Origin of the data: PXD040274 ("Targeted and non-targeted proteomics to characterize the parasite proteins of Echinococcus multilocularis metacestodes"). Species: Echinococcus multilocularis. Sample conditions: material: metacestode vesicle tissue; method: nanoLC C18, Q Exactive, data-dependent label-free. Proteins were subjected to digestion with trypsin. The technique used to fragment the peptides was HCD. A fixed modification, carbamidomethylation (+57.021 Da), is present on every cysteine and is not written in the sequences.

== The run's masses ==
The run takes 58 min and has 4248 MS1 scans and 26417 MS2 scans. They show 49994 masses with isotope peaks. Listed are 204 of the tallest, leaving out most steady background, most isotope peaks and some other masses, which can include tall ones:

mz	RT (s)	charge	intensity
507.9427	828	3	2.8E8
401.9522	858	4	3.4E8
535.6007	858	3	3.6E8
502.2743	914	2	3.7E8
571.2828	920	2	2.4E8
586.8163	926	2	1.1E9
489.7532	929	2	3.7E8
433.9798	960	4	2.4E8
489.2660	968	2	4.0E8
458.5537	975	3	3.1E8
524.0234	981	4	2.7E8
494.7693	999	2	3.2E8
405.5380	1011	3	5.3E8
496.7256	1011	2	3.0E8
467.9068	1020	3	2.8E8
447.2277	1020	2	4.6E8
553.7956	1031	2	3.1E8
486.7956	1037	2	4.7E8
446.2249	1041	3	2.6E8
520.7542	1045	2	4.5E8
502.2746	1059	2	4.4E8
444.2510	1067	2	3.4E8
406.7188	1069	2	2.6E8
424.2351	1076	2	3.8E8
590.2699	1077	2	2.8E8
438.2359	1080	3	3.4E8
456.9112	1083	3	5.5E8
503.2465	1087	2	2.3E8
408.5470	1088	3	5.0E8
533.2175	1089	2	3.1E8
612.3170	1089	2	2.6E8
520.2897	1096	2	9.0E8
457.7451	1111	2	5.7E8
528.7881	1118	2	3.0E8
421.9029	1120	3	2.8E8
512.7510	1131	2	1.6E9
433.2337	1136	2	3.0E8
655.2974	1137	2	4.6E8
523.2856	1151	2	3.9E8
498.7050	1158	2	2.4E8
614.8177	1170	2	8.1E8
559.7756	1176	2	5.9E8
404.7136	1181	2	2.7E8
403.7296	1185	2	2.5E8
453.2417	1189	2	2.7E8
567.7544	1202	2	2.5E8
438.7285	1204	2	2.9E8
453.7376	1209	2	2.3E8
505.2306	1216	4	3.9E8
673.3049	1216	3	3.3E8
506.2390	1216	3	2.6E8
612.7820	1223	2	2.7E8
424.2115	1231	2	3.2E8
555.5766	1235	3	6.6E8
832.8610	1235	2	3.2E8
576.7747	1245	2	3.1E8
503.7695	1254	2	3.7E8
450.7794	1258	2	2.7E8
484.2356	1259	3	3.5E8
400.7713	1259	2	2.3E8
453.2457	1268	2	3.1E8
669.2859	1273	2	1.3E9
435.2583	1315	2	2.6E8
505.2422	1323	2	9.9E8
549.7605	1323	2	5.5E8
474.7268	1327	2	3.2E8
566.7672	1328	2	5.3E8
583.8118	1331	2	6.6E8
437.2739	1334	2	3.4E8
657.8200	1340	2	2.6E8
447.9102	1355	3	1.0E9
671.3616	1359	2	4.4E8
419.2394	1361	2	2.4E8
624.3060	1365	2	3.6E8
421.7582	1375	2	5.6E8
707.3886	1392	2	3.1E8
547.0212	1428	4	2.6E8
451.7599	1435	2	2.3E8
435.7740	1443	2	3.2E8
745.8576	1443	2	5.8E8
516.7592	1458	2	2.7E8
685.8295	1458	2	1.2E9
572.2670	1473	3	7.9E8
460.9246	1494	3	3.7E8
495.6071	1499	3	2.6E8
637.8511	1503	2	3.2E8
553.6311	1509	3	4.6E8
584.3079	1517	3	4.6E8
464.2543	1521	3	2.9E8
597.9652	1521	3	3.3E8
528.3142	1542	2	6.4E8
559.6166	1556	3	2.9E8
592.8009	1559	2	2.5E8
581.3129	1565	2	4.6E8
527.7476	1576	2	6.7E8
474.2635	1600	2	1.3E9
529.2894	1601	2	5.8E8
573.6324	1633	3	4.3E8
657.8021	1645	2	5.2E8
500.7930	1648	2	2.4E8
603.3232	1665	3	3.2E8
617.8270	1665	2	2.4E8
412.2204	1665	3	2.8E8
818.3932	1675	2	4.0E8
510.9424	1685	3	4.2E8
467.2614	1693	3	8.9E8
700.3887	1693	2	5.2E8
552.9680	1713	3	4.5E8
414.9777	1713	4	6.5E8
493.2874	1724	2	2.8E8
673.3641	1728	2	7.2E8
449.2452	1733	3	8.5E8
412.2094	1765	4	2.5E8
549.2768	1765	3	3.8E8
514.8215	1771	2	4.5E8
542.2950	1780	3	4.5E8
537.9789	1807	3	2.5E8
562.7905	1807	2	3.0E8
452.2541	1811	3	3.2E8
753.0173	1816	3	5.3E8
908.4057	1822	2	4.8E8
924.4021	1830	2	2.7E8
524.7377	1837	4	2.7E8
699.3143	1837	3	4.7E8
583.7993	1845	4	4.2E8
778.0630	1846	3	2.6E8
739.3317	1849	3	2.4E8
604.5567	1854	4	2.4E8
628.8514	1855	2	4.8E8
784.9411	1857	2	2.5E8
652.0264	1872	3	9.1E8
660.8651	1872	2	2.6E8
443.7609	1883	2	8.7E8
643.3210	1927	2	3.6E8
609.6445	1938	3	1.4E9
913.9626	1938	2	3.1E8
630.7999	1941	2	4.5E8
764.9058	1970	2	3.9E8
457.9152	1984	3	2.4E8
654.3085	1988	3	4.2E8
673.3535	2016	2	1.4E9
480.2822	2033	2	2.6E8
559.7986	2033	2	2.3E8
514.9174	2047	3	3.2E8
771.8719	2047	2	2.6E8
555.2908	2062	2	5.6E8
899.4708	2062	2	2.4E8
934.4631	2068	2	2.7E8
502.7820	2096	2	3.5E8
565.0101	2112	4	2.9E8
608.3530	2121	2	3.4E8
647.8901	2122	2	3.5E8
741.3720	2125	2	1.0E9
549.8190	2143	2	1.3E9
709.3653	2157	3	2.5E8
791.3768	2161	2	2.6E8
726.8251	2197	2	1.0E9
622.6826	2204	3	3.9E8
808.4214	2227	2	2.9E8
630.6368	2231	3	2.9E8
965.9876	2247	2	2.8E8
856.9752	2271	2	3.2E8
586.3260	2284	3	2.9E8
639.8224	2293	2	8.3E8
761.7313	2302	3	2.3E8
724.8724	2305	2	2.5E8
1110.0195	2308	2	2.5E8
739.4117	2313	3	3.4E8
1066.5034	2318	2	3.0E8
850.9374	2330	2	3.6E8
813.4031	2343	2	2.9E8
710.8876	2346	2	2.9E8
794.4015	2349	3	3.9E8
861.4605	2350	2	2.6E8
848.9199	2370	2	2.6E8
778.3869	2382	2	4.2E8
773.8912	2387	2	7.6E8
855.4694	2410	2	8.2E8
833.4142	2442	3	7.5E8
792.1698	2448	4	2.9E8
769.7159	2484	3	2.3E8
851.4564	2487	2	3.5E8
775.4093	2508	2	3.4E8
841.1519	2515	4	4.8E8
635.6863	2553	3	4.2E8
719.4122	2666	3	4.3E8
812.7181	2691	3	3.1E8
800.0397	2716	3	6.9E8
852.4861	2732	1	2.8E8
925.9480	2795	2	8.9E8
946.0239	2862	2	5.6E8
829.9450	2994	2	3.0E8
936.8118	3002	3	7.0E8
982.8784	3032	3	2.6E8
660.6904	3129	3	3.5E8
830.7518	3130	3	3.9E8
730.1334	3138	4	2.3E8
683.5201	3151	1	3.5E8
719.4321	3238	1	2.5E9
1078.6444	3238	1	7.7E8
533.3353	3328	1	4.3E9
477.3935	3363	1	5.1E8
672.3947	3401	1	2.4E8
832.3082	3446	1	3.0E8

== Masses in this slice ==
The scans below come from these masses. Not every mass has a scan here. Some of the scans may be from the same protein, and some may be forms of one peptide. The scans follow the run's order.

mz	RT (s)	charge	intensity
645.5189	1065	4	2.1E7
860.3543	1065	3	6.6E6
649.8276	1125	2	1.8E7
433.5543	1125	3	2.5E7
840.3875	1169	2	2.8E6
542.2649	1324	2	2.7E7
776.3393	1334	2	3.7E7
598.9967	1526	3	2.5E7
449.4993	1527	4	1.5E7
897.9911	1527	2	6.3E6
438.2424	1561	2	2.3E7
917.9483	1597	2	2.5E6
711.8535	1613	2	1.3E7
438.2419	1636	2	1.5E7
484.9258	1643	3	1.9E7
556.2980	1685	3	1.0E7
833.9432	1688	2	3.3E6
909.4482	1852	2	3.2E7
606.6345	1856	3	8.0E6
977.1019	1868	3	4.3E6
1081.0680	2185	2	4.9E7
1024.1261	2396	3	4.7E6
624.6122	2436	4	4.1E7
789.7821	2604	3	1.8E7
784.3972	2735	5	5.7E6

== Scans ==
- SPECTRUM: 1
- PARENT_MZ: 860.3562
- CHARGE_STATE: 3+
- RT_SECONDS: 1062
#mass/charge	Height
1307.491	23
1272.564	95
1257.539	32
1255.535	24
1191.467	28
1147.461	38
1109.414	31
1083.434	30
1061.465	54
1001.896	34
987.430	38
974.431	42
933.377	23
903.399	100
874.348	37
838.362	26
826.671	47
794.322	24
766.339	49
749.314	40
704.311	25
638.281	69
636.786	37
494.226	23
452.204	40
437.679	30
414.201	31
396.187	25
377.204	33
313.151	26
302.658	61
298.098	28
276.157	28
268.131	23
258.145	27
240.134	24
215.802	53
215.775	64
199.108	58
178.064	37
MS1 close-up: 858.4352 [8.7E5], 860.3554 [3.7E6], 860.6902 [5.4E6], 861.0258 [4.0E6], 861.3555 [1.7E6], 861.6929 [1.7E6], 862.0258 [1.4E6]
Fragment annotation: 199.108: b2; 258.145: a3; 268.131: b3-H2O; 276.157: y2; 298.098: internal HC; 313.151: internal PSQ; 377.204: y3; 396.187: b4-H2O; 414.201: b4; 437.679: b7++; 452.204: y7++; 494.226: b8++; 636.786: y11++; 638.281: y5; 749.314: y6-NH3; 766.339: y6; 794.322: b13-H2O++; 826.671: y20+++; 874.348: b7; 903.399: y7; 933.377: y15++; 974.431: y8; 987.430: b8; 1001.896: y16++; 1061.465: y9; 1083.434: y17++; 1147.461: b9; 1255.535: y11-NH3; 1272.564: y11; 1307.491: b10
Rank 1: TPSQYHCICCPNSAHQCTTEK
Confidence: 99%

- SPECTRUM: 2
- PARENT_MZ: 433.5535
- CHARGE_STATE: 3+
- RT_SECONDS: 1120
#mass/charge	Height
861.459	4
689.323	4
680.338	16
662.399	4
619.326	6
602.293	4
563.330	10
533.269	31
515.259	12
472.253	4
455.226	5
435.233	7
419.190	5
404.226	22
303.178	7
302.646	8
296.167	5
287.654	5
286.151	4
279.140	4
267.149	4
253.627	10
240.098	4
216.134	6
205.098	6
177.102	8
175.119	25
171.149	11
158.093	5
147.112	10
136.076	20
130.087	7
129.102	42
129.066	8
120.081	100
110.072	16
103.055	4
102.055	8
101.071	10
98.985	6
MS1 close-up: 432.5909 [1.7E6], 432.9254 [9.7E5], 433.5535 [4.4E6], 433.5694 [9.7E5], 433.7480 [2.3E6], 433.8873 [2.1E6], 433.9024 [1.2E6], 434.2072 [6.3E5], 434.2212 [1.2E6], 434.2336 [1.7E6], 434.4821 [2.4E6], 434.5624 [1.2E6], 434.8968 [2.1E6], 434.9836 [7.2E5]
Fragment annotation: 101.071: immonium Q; 102.055: immonium E; 120.081: immonium F; 158.093: y1-NH3; 175.119: y1; 216.134: b2; 286.151: y2-NH3; 303.178: y2; 404.226: y3; 455.226: b4-NH3; 472.253: b4; 515.259: y4-H2O; 533.269: y4; 602.293: b5-NH3; 619.326: b5; 680.338: y5
Rank 1: SKQQFFETQR
Confidence: 98%

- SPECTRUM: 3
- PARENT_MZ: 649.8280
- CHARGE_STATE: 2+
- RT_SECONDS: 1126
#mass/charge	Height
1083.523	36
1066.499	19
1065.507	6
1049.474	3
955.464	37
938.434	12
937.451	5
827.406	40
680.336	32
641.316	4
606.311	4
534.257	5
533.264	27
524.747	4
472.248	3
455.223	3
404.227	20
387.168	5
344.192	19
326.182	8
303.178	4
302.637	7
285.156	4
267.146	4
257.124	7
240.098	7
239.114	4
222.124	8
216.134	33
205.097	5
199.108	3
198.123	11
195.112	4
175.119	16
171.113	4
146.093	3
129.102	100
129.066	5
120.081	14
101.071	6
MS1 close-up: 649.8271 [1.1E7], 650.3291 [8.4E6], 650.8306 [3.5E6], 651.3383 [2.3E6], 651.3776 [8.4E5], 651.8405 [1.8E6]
The same neutral mass as scan 2, in a different charge state and at about the same time. Shared peaks include scan 2's b2, b4, y1, y2, y3, y4 and y5.
Fragment annotation: 101.071: immonium Q; 120.081: immonium F; 175.119: y1; 198.123: b2-H2O; 199.108: b2-NH3; 216.134: b2; 257.124: internal QQ; 303.178: y2; 326.182: b3-H2O; 344.192: b3; 404.227: y3; 455.223: b4-NH3; 472.248: b4; 533.264: y4; 606.311: y9++; 641.316: parent-NH3++; 680.336: y5; 827.406: y6; 937.451: y7-H2O; 938.434: y7-NH3; 955.464: y7; 1065.507: y8-H2O; 1066.499: y8-NH3; 1083.523: y8
Rank 1: SKQQFFETQR
Confidence: 99%

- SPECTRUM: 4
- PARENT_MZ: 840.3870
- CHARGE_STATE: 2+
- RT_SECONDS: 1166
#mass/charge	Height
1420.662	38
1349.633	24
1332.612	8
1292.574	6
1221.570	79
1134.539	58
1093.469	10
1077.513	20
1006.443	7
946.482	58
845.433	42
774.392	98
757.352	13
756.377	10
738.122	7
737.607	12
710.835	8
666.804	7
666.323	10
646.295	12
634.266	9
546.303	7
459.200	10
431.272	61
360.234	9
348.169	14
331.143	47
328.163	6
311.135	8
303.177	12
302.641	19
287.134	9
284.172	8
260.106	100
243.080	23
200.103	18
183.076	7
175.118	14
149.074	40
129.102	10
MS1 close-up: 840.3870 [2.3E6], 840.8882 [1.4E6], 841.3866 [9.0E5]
Fragment annotation: 129.102: y1-H2O; 200.103: internal QA; 243.080: b2-NH3; 260.106: b2; 287.134: internal AQS; 328.163: internal QAQ; 331.143: b3; 360.234: y3; 431.272: y4; 459.200: b4; 546.303: y5; 666.323: y13-H2O++; 666.804: y13-NH3++; 710.835: y14++; 756.377: y7-H2O; 757.352: y7-NH3; 774.392: y7; 845.433: y8; 946.482: y9; 1077.513: y10; 1134.539: y11; 1221.570: y12; 1332.612: y13-NH3; 1349.633: y13; 1420.662: y14
Rank 1: MQAQSGMTAPMDAGRK
Confidence: 99%

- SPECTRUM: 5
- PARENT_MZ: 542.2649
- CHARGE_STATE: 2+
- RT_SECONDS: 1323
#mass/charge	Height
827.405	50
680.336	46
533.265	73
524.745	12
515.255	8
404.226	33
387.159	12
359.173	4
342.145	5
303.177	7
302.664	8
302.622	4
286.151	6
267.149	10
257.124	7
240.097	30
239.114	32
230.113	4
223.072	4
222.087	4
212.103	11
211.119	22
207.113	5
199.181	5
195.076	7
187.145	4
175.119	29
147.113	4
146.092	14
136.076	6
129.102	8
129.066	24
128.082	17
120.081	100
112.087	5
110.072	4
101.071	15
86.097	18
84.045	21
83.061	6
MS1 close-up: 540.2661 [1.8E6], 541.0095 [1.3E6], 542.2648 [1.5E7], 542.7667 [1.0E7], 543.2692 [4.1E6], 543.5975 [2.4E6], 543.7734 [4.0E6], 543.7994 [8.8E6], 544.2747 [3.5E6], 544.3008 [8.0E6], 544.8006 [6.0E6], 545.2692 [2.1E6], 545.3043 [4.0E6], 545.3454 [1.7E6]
Relative to scan 2, the neutral mass is about 215.12 Da lighter. The peaks in common include scan 2's y1, y2, y3, y4 and y5. Moved by the same mass: scan 2's b4 to 257.124 (b2 here).
Fragment annotation: 84.045: immonium E-H2O; 101.071: a1; 112.087: immonium R-NH3; 120.081: immonium F; 175.119: y1; 212.103: internal TQ-H2O; 230.113: internal TQ; 239.114: b2-H2O; 240.097: b2-NH3; 257.124: b2; 286.151: y2-NH3; 303.177: y2; 404.226: y3; 515.255: y4-H2O; 533.265: y4; 680.336: y5; 827.405: y6
Rank 1: QQFFETQR
Confidence: 99%

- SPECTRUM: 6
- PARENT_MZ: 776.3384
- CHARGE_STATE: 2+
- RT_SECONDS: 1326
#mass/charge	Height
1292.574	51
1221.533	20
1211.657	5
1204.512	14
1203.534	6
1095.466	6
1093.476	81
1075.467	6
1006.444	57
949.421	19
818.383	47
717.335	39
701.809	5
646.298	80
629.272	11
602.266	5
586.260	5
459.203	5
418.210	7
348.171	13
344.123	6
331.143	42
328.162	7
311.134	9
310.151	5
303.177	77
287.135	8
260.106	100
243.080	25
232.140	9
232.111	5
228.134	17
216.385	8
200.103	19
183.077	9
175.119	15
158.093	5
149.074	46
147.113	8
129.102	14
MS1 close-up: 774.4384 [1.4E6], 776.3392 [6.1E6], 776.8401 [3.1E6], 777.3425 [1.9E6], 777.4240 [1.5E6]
Relative to scan 4, this peptide measures about 128.10 Da lighter. The peaks in common include that scan's b2, b3 and b4. Moved by the same mass: scan 4's y3 to 232.140 (y2 here), y4 to 303.177 (y3 here), y7 to 646.298 (y6 here), y8 to 717.335 (y7 here), y9 to 818.383 (y8 here).
Fragment annotation: 158.093: y1-NH3; 175.119: y1; 200.103: internal QA; 232.111: a2; 232.140: y2; 243.080: b2-NH3; 260.106: b2; 287.135: internal AQS; 303.177: y3; 328.162: internal QAQ; 331.143: b3; 459.203: b4; 602.266: y12-H2O++; 629.272: y6-NH3; 646.298: y6; 701.809: y14-H2O++; 717.335: y7; 818.383: y8; 949.421: y9; 1006.444: y10; 1075.467: y11-H2O; 1093.476: y11; 1203.534: y12-H2O; 1204.512: y12-NH3; 1221.533: y12; 1292.574: y13
Rank 1: MQAQSGMTAPMDAGR
Confidence: 99%

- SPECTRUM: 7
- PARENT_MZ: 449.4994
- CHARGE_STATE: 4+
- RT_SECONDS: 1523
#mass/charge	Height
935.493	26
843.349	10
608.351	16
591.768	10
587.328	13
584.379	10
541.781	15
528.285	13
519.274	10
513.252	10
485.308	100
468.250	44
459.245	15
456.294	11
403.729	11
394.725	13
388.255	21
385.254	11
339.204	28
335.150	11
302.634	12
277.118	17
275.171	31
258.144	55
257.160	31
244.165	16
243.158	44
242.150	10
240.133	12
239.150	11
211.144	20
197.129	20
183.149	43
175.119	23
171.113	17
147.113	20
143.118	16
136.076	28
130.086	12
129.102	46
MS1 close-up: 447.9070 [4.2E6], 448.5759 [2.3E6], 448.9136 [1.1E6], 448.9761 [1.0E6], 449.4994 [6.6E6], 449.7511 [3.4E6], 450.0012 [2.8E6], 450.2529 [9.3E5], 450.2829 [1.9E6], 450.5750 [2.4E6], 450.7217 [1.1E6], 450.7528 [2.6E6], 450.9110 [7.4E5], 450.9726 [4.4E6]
Fragment annotation: 129.102: y1-H2O; 130.086: y1-NH3; 147.113: y1; 183.149: internal PI-CO; 197.129: internal VP; 211.144: internal PI; 242.150: internal IQ; 243.158: y4++; 257.160: y2-H2O; 258.144: y2-NH3; 275.171: y2; 277.118: internal EF; 339.204: internal PIQ; 388.255: y3; 394.725: b7-H2O++; 403.729: b7++; 459.245: b8-H2O++; 468.250: b8++; 485.308: y4; 541.781: b9++; 584.379: y5; 608.351: b5; 935.493: b8
Rank 1: KLHQTPTEFEVPIQK
Confidence: 99%

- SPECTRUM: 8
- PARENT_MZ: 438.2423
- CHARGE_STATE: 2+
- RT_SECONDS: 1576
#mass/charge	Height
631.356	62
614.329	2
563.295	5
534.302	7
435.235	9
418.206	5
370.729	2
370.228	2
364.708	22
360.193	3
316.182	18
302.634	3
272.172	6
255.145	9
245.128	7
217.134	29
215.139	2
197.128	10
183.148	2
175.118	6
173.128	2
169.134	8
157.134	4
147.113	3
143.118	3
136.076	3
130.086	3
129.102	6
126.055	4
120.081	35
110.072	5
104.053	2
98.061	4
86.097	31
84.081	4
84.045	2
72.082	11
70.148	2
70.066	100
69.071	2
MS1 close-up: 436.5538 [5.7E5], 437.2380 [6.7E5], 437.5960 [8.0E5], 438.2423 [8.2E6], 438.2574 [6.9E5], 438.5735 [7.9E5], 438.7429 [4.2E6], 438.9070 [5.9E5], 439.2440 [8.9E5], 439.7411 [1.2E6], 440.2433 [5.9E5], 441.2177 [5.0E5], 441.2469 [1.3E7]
Fragment annotation: 70.066: immonium P; 72.082: immonium V; 120.081: immonium F; 136.076: immonium Y; 169.134: internal PV-CO; 175.118: y1; 197.128: internal PV; 217.134: a2; 245.128: b2; 255.145: y2-NH3; 272.172: y2; 316.182: y5++; 360.193: internal PVY; 364.708: y6++; 418.206: y3-NH3; 435.235: y3; 534.302: y4; 614.329: y5-NH3; 631.356: y5
Rank 1: FPPVYPR
Confidence: 99%

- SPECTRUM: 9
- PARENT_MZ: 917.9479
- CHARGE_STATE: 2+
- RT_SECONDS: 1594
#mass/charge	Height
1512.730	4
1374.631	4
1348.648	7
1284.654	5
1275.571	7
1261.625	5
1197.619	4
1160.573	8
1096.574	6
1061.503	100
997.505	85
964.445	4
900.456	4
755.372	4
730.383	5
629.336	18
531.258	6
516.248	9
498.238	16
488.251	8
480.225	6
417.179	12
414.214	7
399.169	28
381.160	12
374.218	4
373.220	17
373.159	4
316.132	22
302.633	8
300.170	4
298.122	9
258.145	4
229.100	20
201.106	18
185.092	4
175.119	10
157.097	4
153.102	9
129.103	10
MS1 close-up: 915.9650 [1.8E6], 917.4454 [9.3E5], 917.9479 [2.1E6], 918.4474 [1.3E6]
Fragment annotation: 175.119: y1; 258.145: b3; 298.122: internal PMS-H2O; 316.132: internal PMS; 374.218: y3; 417.179: internal PMST; 516.248: internal PMSTV; 531.258: y10++; 629.336: y6; 730.383: y7; 755.372: b8-H2O; 900.456: y9-CH4SO; 964.445: y9; 997.505: y10-CH4SO; 1061.503: y10; 1096.574: y11-CH4SO; 1160.573: y11; 1197.619: y12-CH4SO; 1261.625: y12; 1284.654: y13-CH4SO; 1348.648: y13
Rank 1: SGIPMSTVPSM[Oxidation]TPGTAQR at M+1
Confidence: 99%

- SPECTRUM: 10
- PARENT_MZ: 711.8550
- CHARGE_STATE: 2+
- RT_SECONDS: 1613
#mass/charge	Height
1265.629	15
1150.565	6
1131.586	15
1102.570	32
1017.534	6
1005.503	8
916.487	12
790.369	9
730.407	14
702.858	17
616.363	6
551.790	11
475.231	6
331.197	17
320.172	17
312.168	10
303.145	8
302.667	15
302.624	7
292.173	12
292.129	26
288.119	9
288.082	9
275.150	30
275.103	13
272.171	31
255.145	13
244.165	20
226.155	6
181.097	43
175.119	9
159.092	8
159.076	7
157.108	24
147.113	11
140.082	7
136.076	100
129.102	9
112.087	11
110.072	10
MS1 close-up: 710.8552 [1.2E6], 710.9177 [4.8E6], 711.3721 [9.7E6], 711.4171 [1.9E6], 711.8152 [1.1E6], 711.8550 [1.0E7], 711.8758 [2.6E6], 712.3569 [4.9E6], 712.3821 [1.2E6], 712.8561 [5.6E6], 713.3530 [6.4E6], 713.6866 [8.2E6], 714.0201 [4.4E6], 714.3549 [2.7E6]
Fragment annotation: 129.102: y1-H2O; 136.076: immonium Y; 147.113: y1; 159.092: immonium W; 226.155: y2-H2O; 244.165: y2; 275.103: b2-NH3; 292.129: b2; 331.197: y3; 616.363: y6; 730.407: y7; 916.487: y8; 1017.534: y9; 1131.586: y10
Rank 1: YQNTWNATLSPK
Confidence: 99%

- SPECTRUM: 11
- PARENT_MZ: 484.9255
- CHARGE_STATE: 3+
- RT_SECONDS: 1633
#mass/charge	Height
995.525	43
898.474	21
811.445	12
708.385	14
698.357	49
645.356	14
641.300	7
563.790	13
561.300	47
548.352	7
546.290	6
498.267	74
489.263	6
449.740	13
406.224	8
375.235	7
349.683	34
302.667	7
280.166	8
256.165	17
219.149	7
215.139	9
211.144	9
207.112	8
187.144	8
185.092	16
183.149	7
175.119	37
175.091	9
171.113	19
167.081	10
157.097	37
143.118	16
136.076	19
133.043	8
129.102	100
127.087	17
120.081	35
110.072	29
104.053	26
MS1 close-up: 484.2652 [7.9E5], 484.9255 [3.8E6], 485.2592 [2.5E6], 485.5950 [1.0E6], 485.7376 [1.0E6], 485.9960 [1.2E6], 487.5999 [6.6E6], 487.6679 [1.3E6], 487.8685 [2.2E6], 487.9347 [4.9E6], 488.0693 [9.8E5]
Fragment annotation: 104.053: immonium M; 110.072: immonium H; 129.102: a2; 143.118: internal VA-CO; 157.097: b2; 167.081: internal PS-H2O; 171.113: internal VA; 175.119: y1; 185.092: internal PS; 256.165: b3; 349.683: y6++; 375.235: y3; 406.224: y7++; 449.740: y8++; 489.263: y9-H2O++; 498.267: y9++; 561.300: y5; 563.790: y10++; 698.357: y6; 811.445: y7; 898.474: y8; 995.525: y9
Rank 1: GVVAMPSLHGEVTR
Confidence: 99%

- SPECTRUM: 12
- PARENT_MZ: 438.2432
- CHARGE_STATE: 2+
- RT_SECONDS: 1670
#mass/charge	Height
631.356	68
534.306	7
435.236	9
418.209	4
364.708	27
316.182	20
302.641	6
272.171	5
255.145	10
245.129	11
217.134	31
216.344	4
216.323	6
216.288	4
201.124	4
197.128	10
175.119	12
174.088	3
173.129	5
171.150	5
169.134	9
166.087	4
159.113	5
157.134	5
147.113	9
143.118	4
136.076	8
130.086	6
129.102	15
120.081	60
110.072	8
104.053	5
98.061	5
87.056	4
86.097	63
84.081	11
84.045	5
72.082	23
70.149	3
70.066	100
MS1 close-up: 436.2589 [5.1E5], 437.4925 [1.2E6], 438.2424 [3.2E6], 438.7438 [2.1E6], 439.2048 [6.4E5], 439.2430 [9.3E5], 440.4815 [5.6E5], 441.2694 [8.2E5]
Same precursor as scan 8, but 2 min later. Shared peaks include scan 8's b2, y1, y2, y3, y4, y5, y5++ and y6++.
Fragment annotation: 70.066: immonium P; 72.082: immonium V; 120.081: immonium F; 136.076: immonium Y; 169.134: internal PV-CO; 175.119: y1; 197.128: internal PV; 217.134: a2; 245.129: b2; 255.145: y2-NH3; 272.171: y2; 316.182: y5++; 364.708: y6++; 418.209: y3-NH3; 435.236: y3; 534.306: y4; 631.356: y5
Rank 1: FPPVYPR
Confidence: 99%

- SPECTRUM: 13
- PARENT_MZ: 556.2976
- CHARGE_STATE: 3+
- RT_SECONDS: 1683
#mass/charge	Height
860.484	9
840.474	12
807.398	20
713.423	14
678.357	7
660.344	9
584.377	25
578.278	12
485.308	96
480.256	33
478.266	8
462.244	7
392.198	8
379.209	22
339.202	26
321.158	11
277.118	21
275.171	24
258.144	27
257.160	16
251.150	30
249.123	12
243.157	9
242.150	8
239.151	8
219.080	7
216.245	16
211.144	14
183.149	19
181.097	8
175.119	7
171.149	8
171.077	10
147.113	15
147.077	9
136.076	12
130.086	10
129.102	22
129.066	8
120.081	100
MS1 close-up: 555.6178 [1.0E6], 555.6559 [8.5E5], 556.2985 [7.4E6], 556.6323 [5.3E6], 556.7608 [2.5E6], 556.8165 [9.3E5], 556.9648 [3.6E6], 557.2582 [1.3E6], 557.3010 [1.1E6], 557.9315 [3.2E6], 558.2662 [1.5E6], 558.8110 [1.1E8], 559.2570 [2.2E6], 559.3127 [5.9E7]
Against scan 7, this peptide measures about 128.10 Da lighter. The peaks in common include scan 7's y1, y2, y4, y4++ and y5. Shifted by that mass: that scan's b5 to 480.256 (b4 here), b8 to 807.398 (b7 here).
Fragment annotation: 120.081: immonium F; 129.102: y1-H2O; 130.086: y1-NH3; 147.113: y1; 183.149: internal PI-CO; 211.144: internal PI; 242.150: internal IQ; 243.157: y4++; 249.123: internal EF-CO; 251.150: b2; 257.160: y2-H2O; 258.144: y2-NH3; 275.171: y2; 277.118: internal EF; 339.202: internal PIQ; 379.209: b3; 462.244: b4-H2O; 480.256: b4; 485.308: y4; 584.377: y5; 660.344: b6-H2O; 678.357: b6; 713.423: y6; 807.398: b7; 860.484: y7
Rank 1: LHQTPTEFEVPIQK
Confidence: 99%

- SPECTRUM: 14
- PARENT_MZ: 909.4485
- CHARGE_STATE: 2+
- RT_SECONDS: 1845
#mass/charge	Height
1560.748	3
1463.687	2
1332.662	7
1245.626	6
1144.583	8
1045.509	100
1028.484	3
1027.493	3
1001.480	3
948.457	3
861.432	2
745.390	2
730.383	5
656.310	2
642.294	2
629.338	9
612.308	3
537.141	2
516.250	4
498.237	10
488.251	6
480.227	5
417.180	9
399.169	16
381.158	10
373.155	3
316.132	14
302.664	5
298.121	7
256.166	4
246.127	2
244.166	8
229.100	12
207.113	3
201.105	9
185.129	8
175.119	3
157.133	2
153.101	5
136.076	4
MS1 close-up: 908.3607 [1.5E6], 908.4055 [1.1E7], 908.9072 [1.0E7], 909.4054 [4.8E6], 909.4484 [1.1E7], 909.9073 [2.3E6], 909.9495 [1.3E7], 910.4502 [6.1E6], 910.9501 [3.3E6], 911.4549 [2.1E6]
Fragment annotation: 175.119: y1; 201.105: internal PM-CO; 229.100: internal PM; 298.121: internal PMS-H2O; 316.132: internal PMS; 417.180: internal PMST; 516.250: internal PMSTV; 612.308: y6-NH3; 629.338: y6; 656.310: b7-H2O; 730.383: y7; 861.432: y8; 948.457: y9; 1027.493: y10-H2O; 1028.484: y10-NH3; 1045.509: y10; 1144.583: y11; 1245.626: y12; 1332.662: y13; 1463.687: y14; 1560.748: y15
Rank 1: SGIPMSTVPSMTPGTAQR
Confidence: 99%

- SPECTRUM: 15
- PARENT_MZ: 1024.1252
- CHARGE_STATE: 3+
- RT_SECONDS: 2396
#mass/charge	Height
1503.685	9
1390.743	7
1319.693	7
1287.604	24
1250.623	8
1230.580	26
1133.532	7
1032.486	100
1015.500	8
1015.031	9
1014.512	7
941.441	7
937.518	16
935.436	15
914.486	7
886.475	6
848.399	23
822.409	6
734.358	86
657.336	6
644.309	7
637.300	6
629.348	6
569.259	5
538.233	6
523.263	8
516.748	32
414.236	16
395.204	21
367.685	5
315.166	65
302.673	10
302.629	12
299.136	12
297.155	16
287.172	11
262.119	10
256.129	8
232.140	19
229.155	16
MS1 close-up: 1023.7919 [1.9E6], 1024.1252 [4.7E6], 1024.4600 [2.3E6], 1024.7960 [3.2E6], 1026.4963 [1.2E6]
Fragment annotation: 232.140: y2; 256.129: internal GPT; 262.119: internal FN; 287.172: a3; 297.155: b3-H2O; 299.136: internal PSN; 315.166: b3; 367.685: y6++; 395.204: y3; 414.236: b4; 516.748: y9++; 523.263: y4; 538.233: internal FNFE; 637.300: y5; 644.309: y12++; 657.336: b6-H2O; 734.358: y6; 822.409: b7; 848.399: y7; 935.436: y8; 1032.486: y9; 1133.532: y10; 1230.580: y11; 1287.604: y12; 1503.685: y14
Rank 1: NSLVFNFEGDQWESEGPTPSNPNQYGR at M+1
Confidence: 98%

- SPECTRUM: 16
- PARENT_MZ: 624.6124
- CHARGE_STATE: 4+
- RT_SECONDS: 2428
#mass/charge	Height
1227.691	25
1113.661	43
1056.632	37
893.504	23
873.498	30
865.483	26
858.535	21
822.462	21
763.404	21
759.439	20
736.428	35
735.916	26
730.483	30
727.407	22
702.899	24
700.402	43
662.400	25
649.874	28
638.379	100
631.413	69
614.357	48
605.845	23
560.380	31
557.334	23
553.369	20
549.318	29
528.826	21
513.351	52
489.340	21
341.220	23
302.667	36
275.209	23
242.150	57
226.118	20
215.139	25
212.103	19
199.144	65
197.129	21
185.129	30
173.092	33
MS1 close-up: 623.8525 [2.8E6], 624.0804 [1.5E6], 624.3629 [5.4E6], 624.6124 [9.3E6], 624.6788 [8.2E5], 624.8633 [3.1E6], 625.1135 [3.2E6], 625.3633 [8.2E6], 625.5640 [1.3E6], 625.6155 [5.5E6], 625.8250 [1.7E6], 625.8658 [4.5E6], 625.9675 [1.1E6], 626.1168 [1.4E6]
Fragment annotation: 173.092: internal AT; 185.129: internal LA; 197.129: internal TL-H2O; 199.144: b2; 215.139: internal TL; 242.150: internal LQ; 275.209: y2; 341.220: internal VLQ; 489.340: y4; 528.826: y10++; 553.369: b5; 557.334: y11++; 560.380: y5; 605.845: y12-NH3++; 614.357: y12++; 631.413: y6; 649.874: y13++; 700.402: y14++; 727.407: y15-NH3++; 730.483: y7; 735.916: y15++; 736.428: b7-NH3; 822.462: b8-H2O; 858.535: y8; 893.504: b9-H2O; 1056.632: y10; 1113.661: y11; 1227.691: y12
Rank 1: VVLQLAESALATANGPTQVAATLKK at M+1
Confidence: 99%

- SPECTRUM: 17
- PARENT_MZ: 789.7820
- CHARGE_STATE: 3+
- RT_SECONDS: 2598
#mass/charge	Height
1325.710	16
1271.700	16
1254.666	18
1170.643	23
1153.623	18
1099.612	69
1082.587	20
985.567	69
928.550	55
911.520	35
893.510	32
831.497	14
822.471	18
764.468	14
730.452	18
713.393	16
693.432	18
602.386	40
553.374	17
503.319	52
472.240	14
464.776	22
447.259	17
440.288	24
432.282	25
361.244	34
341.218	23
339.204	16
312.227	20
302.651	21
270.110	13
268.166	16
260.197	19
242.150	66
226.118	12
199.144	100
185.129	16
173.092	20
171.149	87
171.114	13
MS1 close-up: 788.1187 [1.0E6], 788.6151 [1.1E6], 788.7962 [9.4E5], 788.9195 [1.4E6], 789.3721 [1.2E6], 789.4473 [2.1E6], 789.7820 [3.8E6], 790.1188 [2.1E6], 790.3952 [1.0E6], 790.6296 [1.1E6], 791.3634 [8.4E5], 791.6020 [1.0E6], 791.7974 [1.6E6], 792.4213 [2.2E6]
Fragment annotation: 171.114: internal VA; 171.149: a2; 173.092: internal AT; 185.129: internal LA; 199.144: b2; 242.150: internal LQ; 260.197: y2; 312.227: b3; 341.218: internal VLQ; 361.244: y3; 432.282: y4; 440.288: b4; 464.776: y9++; 503.319: y5; 553.374: b5; 602.386: y6; 730.452: y7; 822.471: b8-H2O; 831.497: y8; 893.510: b9-H2O; 911.520: b9; 928.550: y9; 985.567: y10; 1082.587: y11-NH3; 1099.612: y11; 1153.623: y12-NH3; 1170.643: y12; 1254.666: y13-NH3; 1271.700: y13; 1325.710: y14-NH3
Rank 1: VVLQLAESALATANGPTQVAATLK at M+1
Confidence: 99%

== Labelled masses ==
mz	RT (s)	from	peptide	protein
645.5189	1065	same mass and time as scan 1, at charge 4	TPSQYHCICCPNSAHQCTTEK	Dynein light chain type 1 2 (A0A068YI72)
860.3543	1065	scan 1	TPSQYHCICCPNSAHQCTTEK	Dynein light chain type 1 2 (A0A068YI72)
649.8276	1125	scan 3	SKQQFFETQR	Dynein light chain type 1 2 (A0A068YI72)
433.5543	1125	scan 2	SKQQFFETQR	Dynein light chain type 1 2 (A0A068YI72)
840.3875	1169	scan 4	MQAQSGMTAPMDAGRK	Dynein light chain type 1 2 (A0A068YI72)
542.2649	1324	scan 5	QQFFETQR	Dynein light chain type 1 2 (A0A068YI72)
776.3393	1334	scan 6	MQAQSGMTAPMDAGR	Dynein light chain type 1 2 (A0A068YI72)
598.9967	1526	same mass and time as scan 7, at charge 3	KLHQTPTEFEVPIQK	Dynein light chain type 1 2 (A0A068YI72)
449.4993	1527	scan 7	KLHQTPTEFEVPIQK	Dynein light chain type 1 2 (A0A068YI72)
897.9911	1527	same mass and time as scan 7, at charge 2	KLHQTPTEFEVPIQK	Dynein light chain type 1 2 (A0A068YI72)
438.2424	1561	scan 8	FPPVYPR	Dynein light chain type 1 2 (A0A068YI72)
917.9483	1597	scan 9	SGIPMSTVPSM[Oxidation]TPGTAQR at M+1	Dynein light chain type 1 2 (A0A068YI72)
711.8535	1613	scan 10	YQNTWNATLSPK	Dynein light chain type 1 2 (A0A068YI72)
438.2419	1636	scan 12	FPPVYPR	Dynein light chain type 1 2 (A0A068YI72)
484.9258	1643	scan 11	GVVAMPSLHGEVTR	Dynein light chain type 1 2 (A0A068YI72)
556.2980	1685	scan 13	LHQTPTEFEVPIQK	Dynein light chain type 1 2 (A0A068YI72)
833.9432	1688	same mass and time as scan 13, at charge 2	LHQTPTEFEVPIQK	Dynein light chain type 1 2 (A0A068YI72)
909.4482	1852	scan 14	SGIPMSTVPSMTPGTAQR	Dynein light chain type 1 2 (A0A068YI72)
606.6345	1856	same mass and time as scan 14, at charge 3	SGIPMSTVPSMTPGTAQR	Dynein light chain type 1 2 (A0A068YI72)
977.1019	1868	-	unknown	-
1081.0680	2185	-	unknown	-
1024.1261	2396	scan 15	NSLVFNFEGDQWESEGPTPSNPNQYGR at M+1	Dynein light chain type 1 2 (A0A068YI72)
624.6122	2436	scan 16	VVLQLAESALATANGPTQVAATLKK at M+1	Dynein light chain type 1 2 (A0A068YI72)
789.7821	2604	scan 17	VVLQLAESALATANGPTQVAATLK at M+1	Dynein light chain type 1 2 (A0A068YI72)
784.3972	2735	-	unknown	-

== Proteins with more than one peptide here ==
- Scans 1, 2, 3, 4, 5, 6, 7, 8, 9, 10, 11, 12, 13, 14, 15, 16 and 17: 14 peptides of Dynein light chain type 1 2 (EmuJ_000967000, A0A068YI72). These scans cover residues 325-349, 353-400, 409-448, 475-500 and 538-562 of its 613 residues.